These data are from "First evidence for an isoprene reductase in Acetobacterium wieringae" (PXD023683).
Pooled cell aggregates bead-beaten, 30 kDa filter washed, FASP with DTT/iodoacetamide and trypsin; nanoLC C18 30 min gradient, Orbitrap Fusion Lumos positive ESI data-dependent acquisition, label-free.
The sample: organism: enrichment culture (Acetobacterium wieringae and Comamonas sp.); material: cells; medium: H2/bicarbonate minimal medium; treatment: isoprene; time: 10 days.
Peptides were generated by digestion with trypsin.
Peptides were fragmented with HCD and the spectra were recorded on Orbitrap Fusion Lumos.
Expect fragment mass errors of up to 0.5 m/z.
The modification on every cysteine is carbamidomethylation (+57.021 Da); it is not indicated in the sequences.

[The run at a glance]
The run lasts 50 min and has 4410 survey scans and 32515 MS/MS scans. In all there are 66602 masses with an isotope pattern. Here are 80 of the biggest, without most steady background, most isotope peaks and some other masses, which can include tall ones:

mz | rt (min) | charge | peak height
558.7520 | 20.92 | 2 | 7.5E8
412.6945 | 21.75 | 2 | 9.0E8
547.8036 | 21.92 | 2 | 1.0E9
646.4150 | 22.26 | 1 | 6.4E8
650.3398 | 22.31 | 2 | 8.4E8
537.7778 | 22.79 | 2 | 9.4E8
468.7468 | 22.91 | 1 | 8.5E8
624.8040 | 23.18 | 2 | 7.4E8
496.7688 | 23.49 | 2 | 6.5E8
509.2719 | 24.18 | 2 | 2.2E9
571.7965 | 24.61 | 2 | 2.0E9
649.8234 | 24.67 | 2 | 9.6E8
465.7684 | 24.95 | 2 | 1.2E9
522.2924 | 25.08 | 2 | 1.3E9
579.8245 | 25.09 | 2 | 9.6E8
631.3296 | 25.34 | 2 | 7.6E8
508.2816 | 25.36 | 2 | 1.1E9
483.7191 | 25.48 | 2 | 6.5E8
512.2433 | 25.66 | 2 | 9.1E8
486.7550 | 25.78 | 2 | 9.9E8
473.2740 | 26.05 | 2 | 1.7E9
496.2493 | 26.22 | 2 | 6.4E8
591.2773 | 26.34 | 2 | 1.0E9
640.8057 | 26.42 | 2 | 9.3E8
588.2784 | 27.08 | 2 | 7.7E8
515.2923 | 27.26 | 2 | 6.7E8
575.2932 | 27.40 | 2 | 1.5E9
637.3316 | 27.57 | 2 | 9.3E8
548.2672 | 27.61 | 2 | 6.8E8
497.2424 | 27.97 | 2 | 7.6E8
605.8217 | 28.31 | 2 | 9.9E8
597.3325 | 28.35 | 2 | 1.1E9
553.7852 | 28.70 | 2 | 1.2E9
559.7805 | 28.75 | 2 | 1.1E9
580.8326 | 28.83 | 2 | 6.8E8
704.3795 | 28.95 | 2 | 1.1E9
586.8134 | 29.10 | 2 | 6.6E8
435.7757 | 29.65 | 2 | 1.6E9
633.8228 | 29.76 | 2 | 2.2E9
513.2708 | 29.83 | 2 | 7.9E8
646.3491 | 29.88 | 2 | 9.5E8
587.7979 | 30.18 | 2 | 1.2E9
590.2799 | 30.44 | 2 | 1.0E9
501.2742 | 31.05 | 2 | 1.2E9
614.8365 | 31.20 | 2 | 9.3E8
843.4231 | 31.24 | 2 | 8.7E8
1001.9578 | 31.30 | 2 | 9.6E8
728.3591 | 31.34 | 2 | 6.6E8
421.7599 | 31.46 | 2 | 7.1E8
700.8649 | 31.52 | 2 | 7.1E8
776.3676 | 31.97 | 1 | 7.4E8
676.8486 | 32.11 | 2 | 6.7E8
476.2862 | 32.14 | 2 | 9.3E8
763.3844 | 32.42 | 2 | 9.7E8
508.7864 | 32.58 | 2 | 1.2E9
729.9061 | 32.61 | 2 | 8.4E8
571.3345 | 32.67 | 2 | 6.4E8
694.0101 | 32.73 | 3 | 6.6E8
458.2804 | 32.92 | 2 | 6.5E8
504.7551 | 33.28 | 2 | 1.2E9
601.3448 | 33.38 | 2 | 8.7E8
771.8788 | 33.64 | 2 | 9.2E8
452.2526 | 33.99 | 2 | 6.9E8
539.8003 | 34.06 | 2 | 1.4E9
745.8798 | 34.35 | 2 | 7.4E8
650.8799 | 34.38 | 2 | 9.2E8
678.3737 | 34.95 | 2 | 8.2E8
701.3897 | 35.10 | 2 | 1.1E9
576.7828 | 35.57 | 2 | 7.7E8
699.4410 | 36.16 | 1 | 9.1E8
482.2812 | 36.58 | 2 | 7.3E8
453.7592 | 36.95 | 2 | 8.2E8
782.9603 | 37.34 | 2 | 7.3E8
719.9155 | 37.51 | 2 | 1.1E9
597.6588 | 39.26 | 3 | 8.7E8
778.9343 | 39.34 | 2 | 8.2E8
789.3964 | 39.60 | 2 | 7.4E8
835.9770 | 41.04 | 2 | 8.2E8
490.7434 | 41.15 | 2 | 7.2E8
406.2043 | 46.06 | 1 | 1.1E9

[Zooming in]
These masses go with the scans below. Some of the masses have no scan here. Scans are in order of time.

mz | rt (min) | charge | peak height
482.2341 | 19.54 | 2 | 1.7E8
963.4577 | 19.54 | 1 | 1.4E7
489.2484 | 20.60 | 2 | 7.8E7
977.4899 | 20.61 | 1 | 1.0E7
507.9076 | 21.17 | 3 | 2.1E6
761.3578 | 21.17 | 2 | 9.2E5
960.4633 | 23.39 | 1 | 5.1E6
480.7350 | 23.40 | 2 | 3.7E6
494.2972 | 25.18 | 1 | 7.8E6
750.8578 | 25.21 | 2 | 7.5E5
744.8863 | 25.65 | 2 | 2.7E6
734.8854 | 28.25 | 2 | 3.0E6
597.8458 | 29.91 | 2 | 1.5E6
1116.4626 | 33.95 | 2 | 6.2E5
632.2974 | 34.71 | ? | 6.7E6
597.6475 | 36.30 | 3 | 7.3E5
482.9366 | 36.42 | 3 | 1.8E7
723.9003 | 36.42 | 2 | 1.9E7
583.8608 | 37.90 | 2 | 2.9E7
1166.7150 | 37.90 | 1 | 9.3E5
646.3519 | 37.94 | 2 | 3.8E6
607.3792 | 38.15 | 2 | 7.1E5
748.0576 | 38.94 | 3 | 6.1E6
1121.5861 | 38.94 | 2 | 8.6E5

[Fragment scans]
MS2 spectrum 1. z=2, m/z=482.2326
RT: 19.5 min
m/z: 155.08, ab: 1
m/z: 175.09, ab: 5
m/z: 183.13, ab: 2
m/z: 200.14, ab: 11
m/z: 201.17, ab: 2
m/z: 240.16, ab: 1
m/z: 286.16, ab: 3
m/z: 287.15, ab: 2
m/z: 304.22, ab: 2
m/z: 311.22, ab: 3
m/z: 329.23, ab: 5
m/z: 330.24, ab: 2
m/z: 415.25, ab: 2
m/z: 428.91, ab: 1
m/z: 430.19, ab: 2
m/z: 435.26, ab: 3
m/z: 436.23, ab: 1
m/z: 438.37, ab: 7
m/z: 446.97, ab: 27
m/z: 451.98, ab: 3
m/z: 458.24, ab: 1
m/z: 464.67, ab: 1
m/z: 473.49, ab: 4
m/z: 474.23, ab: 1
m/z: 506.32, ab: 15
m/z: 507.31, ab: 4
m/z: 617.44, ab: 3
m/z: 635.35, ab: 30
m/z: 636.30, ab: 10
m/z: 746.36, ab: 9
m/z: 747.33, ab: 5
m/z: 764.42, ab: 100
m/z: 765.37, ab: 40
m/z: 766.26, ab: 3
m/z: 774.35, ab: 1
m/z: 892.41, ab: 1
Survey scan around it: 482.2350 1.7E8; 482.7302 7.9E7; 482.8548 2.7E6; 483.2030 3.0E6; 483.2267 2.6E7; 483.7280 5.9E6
Annotated peaks:
175.09 → y1
304.22 → y2
435.26 → y3
506.32 → y4
635.35 → y5
764.42 → y6
446.97 → y7^2+
200.14 → b2
329.23 → b3
458.24 → b4
286.16 → y2-H2O
617.44 → y5-H2O
746.36 → y6-H2O
183.13 → b2-NH3
311.22 → b3-H2O
473.49 → precursor-H2O^2+
436.23 → y3 isotope
507.31 → y4 isotope
636.30 → y5 isotope
765.37 → y6 isotope
Call: AKEEAMER - 0.99

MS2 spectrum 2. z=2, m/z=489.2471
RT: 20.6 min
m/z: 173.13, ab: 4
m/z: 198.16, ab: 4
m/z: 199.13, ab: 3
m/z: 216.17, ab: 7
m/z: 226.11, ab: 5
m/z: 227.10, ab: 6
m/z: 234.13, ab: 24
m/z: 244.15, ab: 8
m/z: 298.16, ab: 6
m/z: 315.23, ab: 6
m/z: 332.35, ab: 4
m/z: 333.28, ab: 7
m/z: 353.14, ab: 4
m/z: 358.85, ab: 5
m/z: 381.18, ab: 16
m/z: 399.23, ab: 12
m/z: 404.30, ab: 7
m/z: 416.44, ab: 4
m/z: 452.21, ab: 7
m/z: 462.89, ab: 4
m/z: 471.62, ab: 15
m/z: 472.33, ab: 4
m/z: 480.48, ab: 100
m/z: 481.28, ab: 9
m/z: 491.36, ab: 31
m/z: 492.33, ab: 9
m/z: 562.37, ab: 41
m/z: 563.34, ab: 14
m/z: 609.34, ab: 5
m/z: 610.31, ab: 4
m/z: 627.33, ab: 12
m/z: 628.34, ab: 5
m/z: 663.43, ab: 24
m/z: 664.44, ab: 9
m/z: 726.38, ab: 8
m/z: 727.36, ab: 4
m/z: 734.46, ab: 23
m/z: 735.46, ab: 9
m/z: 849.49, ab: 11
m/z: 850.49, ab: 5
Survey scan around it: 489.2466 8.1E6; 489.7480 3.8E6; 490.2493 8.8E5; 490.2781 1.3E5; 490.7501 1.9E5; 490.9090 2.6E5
Annotated peaks:
234.13 → y2
333.28 → y3
404.30 → y4
491.36 → y5
562.37 → y6
663.43 → y7
332.35 → y7^2+
734.46 → y8
849.49 → y9
244.15 → b2
226.11 → b2-H2O
227.10 → b2-NH3
298.16 → b3-NH3
399.23 → b4-NH3
627.33 → b7-H2O
726.38 → b8-H2O
480.48 → precursor-H2O^2+
492.33 → y5 isotope
563.34 → y6 isotope
664.44 → y7 isotope
735.46 → y8 isotope
850.49 → y9 isotope
Call: QDATASAVSK - 0.99

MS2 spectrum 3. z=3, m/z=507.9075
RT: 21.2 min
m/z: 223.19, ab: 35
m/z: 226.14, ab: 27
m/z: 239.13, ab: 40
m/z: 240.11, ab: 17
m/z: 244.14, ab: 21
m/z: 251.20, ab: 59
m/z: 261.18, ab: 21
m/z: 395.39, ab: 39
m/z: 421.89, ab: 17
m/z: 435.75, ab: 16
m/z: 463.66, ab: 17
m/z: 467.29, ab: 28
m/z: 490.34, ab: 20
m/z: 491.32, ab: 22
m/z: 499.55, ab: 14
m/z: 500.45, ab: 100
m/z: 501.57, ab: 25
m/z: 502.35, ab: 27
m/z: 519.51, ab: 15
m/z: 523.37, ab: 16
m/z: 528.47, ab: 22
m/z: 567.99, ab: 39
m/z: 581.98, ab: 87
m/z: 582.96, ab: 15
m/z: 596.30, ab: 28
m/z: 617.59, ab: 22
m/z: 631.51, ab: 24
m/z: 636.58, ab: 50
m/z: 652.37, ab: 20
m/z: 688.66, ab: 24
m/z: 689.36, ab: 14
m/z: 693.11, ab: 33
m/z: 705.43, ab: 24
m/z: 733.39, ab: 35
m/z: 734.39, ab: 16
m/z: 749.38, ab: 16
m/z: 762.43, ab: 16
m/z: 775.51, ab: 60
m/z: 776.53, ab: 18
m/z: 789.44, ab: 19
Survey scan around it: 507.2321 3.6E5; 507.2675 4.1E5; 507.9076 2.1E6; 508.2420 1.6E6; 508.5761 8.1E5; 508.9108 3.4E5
Annotated peaks:
261.18 → y2
523.37 → y4
652.37 → y5
789.44 → y6
395.39 → y6^2+
463.66 → y7^2+
528.47 → y8^2+
636.58 → y10^2+
693.11 → y11^2+
251.20 → b2
467.29 → b4
596.30 → b5
733.39 → b6
435.75 → b7^2+
500.45 → b8^2+
581.98 → b9^2+
631.51 → b10^2+
688.66 → b11^2+
244.14 → y2-NH3
491.32 → b8-H2O^2+
223.19 → a2
734.39 → b6 isotope
Call: HLTDEHHEYVNK - 0.99

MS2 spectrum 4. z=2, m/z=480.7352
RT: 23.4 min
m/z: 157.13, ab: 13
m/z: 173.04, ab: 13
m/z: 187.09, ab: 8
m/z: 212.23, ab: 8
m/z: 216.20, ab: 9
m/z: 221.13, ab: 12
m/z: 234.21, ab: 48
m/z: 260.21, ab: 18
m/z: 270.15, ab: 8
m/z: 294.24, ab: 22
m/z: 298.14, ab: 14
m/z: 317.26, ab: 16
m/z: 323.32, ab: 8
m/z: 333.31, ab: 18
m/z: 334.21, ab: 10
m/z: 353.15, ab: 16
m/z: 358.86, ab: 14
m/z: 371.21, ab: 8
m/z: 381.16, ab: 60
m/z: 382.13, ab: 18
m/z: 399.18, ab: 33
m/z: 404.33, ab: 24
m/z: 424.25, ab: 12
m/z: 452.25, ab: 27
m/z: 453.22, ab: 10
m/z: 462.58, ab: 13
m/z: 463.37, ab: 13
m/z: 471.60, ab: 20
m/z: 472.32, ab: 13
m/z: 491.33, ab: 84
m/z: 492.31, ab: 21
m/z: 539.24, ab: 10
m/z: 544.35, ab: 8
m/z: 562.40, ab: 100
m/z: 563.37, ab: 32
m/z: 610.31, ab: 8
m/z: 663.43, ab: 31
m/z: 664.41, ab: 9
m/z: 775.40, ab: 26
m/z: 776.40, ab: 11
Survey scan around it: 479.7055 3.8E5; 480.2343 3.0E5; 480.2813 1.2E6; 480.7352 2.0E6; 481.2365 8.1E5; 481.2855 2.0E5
Compared with scan 2, this peptide measures about 17.02 Da lighter. Recurring here: that scan's y2, y3, y4, y5, y6 and y7.
Annotated peaks:
234.21 → y2
333.31 → y3
404.33 → y4
491.33 → y5
562.40 → y6
663.43 → y7
298.14 → b3
399.18 → b4
216.20 → y2-H2O
544.35 → y6-H2O
381.16 → b4-H2O
452.25 → b5-H2O
539.24 → b6-H2O
610.31 → b7-H2O
270.15 → a3
371.21 → a4
492.31 → y5 isotope
563.37 → y6 isotope
664.41 → y7 isotope
Call: [Gln->pyro-Glu]-QDATASAVSK - 0.99

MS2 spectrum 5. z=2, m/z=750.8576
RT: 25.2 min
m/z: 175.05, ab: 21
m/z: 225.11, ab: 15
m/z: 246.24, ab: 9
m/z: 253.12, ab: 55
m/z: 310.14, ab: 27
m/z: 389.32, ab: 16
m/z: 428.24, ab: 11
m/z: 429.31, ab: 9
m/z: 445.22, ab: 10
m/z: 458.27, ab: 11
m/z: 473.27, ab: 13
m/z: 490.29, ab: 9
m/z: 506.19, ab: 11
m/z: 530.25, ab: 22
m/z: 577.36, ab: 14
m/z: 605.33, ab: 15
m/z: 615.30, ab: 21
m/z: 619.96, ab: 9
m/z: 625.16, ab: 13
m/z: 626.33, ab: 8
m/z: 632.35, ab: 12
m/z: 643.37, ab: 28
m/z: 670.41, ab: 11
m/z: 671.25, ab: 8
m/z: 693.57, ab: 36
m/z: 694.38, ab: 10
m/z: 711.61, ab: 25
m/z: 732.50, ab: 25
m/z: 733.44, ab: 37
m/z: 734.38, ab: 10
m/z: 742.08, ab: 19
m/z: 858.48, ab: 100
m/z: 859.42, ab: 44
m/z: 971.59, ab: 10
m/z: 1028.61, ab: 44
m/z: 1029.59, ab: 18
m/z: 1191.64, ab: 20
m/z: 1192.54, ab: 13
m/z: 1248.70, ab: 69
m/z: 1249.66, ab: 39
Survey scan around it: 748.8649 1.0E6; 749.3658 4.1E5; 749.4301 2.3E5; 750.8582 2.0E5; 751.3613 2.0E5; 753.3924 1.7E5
Annotated peaks:
175.05 → y1
389.32 → y3
632.35 → y5
858.48 → y7
971.59 → y8
1028.61 → y9
1191.64 → y10
1248.70 → y11
693.57 → y12^2+
253.12 → b2
310.14 → b3
473.27 → b4
530.25 → b5
643.37 → b6
225.11 → a2
445.22 → a4
615.30 → a6 or y5-NH3
742.08 → precursor-H2O^2+
859.42 → y7 isotope
1029.59 → y9 isotope
1192.54 → y10 isotope
1249.66 → y11 isotope
Call: DHGYGIPEKDVDR - 0.99

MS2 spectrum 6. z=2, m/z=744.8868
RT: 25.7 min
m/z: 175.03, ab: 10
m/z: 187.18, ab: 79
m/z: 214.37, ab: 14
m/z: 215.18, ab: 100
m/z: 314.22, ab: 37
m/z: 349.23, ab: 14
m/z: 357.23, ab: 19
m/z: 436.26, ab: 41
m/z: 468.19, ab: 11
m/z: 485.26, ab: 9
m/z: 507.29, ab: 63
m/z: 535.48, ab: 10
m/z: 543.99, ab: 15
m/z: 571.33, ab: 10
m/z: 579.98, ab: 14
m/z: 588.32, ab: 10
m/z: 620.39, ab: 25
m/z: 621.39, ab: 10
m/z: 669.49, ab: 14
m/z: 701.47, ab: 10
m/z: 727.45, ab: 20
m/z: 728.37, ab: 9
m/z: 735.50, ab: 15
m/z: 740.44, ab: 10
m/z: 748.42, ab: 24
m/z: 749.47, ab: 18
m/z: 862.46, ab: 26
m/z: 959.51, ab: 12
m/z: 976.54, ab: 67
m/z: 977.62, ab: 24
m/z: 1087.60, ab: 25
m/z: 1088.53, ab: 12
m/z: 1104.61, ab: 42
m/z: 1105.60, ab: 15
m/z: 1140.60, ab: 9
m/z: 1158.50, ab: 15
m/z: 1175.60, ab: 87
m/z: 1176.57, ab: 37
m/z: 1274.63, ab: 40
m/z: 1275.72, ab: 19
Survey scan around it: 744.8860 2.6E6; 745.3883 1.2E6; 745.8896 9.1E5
Annotated peaks:
349.23 → y3
436.26 → y4
507.29 → y5
620.39 → y6
748.42 → y7
862.46 → y8
976.54 → y9
1104.61 → y10
1175.60 → y11
588.32 → y11^2+
1274.63 → y12
215.18 → b2
314.22 → b3
1140.60 → b11
959.51 → y9-NH3
1087.60 → y10-NH3
543.99 → y10-H2O^2+
1158.50 → y11-NH3
187.18 → a2
357.23 → a4
485.26 → a5
621.39 → y6 isotope
977.62 → y9 isotope
1088.53 → y10-NH3 isotope
1105.60 → y10 isotope
1176.57 → y11 isotope
1275.72 → y12 isotope
Call: TLVAQNNQIASSDK - 0.99

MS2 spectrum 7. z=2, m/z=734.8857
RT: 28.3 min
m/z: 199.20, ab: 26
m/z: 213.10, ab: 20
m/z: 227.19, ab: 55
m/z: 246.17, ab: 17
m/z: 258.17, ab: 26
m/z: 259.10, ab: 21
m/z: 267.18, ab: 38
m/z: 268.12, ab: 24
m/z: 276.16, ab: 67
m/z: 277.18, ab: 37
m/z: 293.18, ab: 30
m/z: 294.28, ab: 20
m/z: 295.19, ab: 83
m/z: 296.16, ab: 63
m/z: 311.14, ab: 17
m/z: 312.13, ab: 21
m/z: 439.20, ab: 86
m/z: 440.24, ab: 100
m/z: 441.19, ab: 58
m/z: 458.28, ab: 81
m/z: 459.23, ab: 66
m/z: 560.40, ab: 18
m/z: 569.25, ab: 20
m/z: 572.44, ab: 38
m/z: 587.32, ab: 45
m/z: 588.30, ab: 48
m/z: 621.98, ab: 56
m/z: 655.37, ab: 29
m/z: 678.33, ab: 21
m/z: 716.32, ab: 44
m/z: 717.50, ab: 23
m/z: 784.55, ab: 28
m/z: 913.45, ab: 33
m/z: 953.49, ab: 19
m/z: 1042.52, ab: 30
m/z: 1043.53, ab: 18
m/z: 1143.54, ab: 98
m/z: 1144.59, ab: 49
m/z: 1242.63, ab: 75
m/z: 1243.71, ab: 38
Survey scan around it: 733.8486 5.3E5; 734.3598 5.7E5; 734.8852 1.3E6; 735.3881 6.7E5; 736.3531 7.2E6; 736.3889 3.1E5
Annotated peaks:
276.16 → y2
655.37 → y5
784.55 → y6
913.45 → y7
1042.52 → y8
1143.54 → y9
572.44 → y9^2+
1242.63 → y10
621.98 → y10^2+
678.33 → y11^2+
227.19 → b2
258.17 → y2-H2O
199.20 → a2
1043.53 → y8 isotope
1144.59 → y9 isotope
1243.71 → y10 isotope
Call: ILVTEEEHEITR - 0.99

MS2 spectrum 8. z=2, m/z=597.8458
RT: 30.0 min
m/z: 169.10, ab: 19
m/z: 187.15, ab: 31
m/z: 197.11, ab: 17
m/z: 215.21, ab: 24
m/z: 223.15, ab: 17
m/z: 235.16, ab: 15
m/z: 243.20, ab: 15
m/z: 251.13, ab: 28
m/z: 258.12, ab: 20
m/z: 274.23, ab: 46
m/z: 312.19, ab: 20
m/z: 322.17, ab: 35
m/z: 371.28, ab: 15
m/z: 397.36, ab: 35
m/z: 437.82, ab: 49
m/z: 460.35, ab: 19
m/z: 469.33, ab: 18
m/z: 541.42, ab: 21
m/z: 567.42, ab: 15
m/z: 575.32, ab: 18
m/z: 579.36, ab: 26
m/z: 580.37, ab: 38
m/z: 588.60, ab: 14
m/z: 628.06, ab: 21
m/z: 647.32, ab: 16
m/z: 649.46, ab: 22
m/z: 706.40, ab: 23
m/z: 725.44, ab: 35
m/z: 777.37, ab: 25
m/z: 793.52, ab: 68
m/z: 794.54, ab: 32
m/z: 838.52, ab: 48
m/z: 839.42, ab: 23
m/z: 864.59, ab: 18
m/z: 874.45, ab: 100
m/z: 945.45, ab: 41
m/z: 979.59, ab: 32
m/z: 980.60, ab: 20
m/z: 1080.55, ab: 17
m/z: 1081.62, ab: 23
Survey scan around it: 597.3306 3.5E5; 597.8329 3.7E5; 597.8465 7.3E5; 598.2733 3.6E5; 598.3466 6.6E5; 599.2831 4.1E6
Annotated peaks:
725.44 → y6
838.52 → y7
469.33 → y8^2+
1081.62 → y10
541.42 → y10^2+
258.12 → b3
579.36 → y5-NH3
839.42 → y7 isotope
Call: LGSVLEIAHQK - 0.90

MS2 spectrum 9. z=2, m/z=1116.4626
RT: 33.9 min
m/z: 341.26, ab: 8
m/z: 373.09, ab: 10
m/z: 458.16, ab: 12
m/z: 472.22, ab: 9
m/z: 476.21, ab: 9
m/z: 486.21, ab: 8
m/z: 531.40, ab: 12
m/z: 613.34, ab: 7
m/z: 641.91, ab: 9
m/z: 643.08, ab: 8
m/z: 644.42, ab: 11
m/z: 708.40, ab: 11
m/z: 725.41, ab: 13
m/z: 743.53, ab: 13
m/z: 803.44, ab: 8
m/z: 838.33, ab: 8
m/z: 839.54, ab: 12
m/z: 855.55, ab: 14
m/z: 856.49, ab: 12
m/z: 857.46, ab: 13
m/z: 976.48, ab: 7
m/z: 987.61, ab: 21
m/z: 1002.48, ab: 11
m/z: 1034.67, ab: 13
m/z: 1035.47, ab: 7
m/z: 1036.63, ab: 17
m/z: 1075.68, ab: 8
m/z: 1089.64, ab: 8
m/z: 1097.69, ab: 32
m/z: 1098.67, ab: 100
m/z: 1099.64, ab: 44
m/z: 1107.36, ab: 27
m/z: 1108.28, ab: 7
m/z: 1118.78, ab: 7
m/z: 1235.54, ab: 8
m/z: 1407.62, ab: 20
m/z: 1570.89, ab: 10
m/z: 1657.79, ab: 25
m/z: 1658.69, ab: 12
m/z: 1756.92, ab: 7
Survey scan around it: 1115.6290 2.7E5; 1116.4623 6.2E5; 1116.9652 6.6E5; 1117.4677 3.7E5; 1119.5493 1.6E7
Annotated peaks:
976.48 → y8
1235.54 → y11
1407.62 → y13
1570.89 → y14
1657.79 → y15
1756.92 → y16
476.21 → b5
1089.64 → y9-H2O
458.16 → b5-H2O
644.42 → b7-H2O
1658.69 → y15 isotope
Call: AGSEMVSYGDAGMSVMEMSHR - 0.90

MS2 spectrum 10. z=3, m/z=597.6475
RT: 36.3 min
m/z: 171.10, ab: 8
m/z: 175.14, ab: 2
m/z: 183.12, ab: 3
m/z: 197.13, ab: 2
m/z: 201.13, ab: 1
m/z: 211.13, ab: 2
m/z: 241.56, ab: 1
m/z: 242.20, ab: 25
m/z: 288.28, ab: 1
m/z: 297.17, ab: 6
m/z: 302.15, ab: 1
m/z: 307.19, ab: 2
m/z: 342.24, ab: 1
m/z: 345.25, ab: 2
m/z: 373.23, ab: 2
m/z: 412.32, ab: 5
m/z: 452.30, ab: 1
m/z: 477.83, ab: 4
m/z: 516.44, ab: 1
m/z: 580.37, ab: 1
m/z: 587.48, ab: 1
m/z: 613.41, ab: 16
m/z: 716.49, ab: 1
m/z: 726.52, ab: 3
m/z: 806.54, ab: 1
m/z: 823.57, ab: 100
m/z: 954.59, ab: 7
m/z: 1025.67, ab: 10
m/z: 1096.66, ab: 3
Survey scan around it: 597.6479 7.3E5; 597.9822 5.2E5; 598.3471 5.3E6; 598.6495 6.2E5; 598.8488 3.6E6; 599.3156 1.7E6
Annotated peaks:
183.12 → b2-H2O
Call: SIVPSGASTGAFEAVELR - 0.90

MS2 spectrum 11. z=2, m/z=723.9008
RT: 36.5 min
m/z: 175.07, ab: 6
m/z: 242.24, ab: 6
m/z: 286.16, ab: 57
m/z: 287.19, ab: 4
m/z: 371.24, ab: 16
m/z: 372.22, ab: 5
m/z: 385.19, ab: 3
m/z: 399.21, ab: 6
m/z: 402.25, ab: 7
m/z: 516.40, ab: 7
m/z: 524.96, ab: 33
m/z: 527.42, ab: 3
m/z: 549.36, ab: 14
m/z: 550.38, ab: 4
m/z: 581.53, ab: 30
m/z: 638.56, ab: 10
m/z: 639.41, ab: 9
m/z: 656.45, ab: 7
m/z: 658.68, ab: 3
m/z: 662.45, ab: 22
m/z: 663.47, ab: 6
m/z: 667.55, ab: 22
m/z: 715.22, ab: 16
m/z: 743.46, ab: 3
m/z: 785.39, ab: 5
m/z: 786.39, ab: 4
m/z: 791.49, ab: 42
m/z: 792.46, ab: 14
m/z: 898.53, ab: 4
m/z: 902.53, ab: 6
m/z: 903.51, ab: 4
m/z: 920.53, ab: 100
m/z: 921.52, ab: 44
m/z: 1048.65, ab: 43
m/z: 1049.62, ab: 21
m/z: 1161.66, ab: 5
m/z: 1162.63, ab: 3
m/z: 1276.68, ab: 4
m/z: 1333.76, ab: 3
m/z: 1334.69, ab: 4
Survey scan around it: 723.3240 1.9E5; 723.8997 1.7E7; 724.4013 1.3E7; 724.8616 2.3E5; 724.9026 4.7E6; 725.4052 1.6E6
Annotated peaks:
175.07 → y1
402.25 → y3
549.36 → y4
662.45 → y5
791.49 → y6
920.53 → y7
1048.65 → y8
524.96 → y8^2+
1161.66 → y9
581.53 → y9^2+
1276.68 → y10
1333.76 → y11
667.55 → y11^2+
286.16 → b3
399.21 → b4
527.42 → b5
656.45 → b6
785.39 → b7
898.53 → b8
385.19 → y3-NH3
902.53 → y7-H2O
371.24 → a4
715.22 → precursor-H2O^2+
550.38 → y4 isotope
663.47 → y5 isotope
786.39 → b7 isotope
792.46 → y6 isotope
921.52 → y7 isotope
1049.62 → y8 isotope
1162.63 → y9 isotope
1334.69 → y11 isotope
Call: LGDLKEELFNLR - 0.99

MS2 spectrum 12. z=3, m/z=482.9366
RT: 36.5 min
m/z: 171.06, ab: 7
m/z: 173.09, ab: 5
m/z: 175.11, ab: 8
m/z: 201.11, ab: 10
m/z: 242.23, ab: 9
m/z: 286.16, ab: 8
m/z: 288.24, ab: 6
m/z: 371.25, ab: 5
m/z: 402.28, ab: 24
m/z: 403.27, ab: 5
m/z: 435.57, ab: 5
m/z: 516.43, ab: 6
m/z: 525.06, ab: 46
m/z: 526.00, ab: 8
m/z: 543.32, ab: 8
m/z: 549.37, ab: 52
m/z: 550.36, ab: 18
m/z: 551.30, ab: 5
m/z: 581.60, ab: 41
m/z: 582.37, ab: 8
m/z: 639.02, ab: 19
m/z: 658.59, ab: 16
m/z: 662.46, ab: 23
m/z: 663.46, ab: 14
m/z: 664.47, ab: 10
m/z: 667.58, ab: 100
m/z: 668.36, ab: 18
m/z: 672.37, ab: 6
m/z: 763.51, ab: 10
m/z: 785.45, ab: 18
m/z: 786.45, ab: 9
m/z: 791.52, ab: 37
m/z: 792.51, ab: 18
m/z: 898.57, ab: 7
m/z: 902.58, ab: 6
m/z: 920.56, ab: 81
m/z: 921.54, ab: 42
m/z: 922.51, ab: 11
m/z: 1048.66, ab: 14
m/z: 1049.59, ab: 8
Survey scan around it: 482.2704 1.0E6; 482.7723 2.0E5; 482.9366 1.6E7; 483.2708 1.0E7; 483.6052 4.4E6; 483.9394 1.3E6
The same neutral mass as scan 11, in a different charge state and at about the same time. The peaks in common include scan 11's y4, y5, y6, y7, y8, y8^2+, y9^2+ and y11^2+.
Annotated peaks:
175.11 → y1
288.24 → y2
402.28 → y3
549.37 → y4
662.46 → y5
791.52 → y6
920.56 → y7
1048.66 → y8
525.06 → y8^2+
581.60 → y9^2+
639.02 → y10^2+
667.58 → y11^2+
171.06 → b2
286.16 → b3
785.45 → b7
898.57 → b8
902.58 → y7-H2O
658.59 → y11-H2O^2+
371.25 → a4
403.27 → y3 isotope
550.36 → y4 isotope
786.45 → b7 isotope
792.51 → y6 isotope
921.54 → y7 isotope
1049.59 → y8 isotope
Call: LGDLKEELFNLR - 0.99

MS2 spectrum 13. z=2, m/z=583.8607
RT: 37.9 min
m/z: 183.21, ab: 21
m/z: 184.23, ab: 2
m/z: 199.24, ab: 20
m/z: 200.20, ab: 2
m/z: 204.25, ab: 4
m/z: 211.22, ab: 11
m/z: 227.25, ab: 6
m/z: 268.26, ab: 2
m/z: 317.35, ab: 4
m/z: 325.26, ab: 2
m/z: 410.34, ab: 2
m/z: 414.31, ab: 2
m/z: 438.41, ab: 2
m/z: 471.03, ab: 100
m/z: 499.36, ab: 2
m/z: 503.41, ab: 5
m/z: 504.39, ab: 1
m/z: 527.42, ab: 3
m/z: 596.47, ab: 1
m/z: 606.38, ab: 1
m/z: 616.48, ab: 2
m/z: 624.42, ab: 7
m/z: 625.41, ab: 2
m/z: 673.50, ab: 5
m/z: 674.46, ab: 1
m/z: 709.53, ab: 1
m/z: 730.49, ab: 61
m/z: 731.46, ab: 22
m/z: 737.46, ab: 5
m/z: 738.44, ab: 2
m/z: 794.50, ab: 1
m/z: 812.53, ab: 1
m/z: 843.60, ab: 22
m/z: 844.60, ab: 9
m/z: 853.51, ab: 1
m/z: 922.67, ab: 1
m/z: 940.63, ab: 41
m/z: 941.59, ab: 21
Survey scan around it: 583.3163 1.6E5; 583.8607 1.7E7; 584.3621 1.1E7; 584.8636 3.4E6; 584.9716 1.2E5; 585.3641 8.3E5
Annotated peaks:
204.25 → y2
317.35 → y3
503.41 → y5
673.50 → y7
730.49 → y8
843.60 → y9
940.63 → y10
471.03 → y10^2+
527.42 → y11^2+
227.25 → b2
199.24 → a2
504.39 → y5 isotope
674.46 → y7 isotope
731.46 → y8 isotope
844.60 → y9 isotope
941.59 → y10 isotope
Call: LIPLGGLGEIGK - 0.99

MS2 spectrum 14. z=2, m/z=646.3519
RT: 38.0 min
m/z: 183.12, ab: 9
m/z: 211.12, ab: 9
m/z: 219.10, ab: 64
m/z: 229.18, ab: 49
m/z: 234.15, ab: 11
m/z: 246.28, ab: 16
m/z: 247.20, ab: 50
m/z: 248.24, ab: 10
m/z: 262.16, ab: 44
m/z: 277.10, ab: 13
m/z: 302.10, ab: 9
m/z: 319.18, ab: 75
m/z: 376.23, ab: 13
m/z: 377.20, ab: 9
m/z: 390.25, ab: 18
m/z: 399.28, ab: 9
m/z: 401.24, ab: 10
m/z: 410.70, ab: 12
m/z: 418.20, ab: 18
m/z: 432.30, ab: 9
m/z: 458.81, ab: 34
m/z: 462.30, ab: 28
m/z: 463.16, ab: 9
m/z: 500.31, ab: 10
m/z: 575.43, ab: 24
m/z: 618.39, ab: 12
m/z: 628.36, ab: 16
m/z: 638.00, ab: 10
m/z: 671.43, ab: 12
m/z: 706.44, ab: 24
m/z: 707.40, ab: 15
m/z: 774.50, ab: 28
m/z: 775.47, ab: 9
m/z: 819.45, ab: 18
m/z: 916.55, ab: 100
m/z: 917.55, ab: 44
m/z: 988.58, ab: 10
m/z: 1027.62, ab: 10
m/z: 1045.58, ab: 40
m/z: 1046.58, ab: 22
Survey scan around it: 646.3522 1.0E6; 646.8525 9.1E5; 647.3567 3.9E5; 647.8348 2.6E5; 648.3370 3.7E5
Annotated peaks:
246.28 → y2
462.30 → y4
575.43 → y5
706.44 → y6
819.45 → y7
916.55 → y8
458.81 → y8^2+
1045.58 → y9
247.20 → b2
376.23 → b3
1046.58 → b9
1027.62 → y9-H2O
229.18 → b2-H2O
219.10 → a2
463.16 → y4 isotope
Call: VFEPLMISEVK - 0.99

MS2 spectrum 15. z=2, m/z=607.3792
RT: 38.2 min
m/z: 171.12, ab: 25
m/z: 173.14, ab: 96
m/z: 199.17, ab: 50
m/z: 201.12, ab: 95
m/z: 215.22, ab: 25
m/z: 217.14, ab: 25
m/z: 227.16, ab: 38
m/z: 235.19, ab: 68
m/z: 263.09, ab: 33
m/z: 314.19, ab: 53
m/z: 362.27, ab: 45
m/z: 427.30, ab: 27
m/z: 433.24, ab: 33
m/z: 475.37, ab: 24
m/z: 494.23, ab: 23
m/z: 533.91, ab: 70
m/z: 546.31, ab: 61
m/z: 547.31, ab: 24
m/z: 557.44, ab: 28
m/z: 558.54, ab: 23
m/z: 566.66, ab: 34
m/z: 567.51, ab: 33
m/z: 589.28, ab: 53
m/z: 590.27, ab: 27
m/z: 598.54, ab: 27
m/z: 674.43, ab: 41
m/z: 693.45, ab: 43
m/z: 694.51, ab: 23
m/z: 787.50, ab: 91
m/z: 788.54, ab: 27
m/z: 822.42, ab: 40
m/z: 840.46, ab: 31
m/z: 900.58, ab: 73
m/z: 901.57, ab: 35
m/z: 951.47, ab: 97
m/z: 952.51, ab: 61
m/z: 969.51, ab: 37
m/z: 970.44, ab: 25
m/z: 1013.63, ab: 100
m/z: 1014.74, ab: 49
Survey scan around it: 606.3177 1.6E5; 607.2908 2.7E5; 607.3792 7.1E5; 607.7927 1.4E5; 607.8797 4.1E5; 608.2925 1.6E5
Annotated peaks:
362.27 → y3
475.37 → y4
546.31 → y5
674.43 → y6
787.50 → y7
900.58 → y8
1013.63 → y9
201.12 → b2
314.19 → b3
427.30 → b4
173.14 → a2
598.54 → precursor-H2O^2+
547.31 → y5 isotope
788.54 → y7 isotope
901.57 → y8 isotope
1014.74 → y9 isotope
Call: TVLLLQAISQK - 0.99

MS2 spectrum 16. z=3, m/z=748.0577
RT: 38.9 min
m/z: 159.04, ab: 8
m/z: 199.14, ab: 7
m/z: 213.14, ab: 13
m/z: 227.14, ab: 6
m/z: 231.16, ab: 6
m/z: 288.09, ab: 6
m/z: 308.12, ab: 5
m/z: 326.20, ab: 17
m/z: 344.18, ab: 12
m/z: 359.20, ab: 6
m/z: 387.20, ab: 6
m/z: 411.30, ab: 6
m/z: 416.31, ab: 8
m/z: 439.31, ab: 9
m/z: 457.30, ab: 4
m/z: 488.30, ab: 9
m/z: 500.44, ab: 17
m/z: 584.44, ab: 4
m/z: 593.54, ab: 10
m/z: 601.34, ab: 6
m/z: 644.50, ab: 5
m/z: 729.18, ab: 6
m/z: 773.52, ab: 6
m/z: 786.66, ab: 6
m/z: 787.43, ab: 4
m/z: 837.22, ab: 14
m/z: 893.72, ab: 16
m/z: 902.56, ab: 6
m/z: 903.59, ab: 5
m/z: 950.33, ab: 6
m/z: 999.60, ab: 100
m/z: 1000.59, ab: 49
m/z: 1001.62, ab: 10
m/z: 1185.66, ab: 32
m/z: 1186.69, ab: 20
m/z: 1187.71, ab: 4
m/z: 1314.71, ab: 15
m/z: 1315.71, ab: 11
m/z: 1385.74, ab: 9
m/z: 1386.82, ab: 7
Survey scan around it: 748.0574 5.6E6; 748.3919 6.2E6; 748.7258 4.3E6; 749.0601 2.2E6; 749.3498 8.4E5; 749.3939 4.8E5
Annotated peaks:
416.31 → y3
644.50 → y5
773.52 → y6
387.20 → y6^2+
902.56 → y7
999.60 → y8
500.44 → y8^2+
1185.66 → y9
593.54 → y9^2+
1314.71 → y10
1385.74 → y11
729.18 → y12^2+
786.66 → y13^2+
837.22 → y14^2+
893.72 → y15^2+
950.33 → y16^2+
231.16 → b2
344.18 → b3
457.30 → b4
584.44 → y9-H2O^2+
213.14 → b2-H2O
326.20 → b3-H2O
439.31 → b4-H2O
159.04 → imm W
1000.59 → y8 isotope
1186.69 → y9 isotope
1315.71 → y10 isotope
1386.82 → y11 isotope
Call: ETIILTDAAEWPEEIDLKR - 0.99

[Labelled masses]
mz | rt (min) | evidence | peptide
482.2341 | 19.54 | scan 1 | AKEEAMER
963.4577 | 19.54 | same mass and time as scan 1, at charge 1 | AKEEAMER
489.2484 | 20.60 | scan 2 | QDATASAVSK
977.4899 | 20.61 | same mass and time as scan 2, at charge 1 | QDATASAVSK
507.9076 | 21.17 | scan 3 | HLTDEHHEYVNK
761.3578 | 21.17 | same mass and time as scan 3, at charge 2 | HLTDEHHEYVNK
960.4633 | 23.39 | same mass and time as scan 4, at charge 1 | [Gln->pyro-Glu]-QDATASAVSK
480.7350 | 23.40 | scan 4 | [Gln->pyro-Glu]-QDATASAVSK
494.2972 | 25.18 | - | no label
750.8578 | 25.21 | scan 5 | DHGYGIPEKDVDR
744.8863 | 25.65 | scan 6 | TLVAQNNQIASSDK
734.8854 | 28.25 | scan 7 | ILVTEEEHEITR
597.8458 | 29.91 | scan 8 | LGSVLEIAHQK
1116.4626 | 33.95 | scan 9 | AGSEMVSYGDAGMSVMEMSHR
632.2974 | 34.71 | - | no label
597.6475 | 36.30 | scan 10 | SIVPSGASTGAFEAVELR
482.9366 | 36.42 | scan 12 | LGDLKEELFNLR
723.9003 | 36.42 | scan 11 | LGDLKEELFNLR
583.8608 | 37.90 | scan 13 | LIPLGGLGEIGK
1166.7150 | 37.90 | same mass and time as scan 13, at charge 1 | LIPLGGLGEIGK
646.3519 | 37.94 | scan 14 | VFEPLMISEVK
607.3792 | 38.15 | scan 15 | TVLLLQAISQK
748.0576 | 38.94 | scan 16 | ETIILTDAAEWPEEIDLKR
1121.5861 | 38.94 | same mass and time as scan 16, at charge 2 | ETIILTDAAEWPEEIDLKR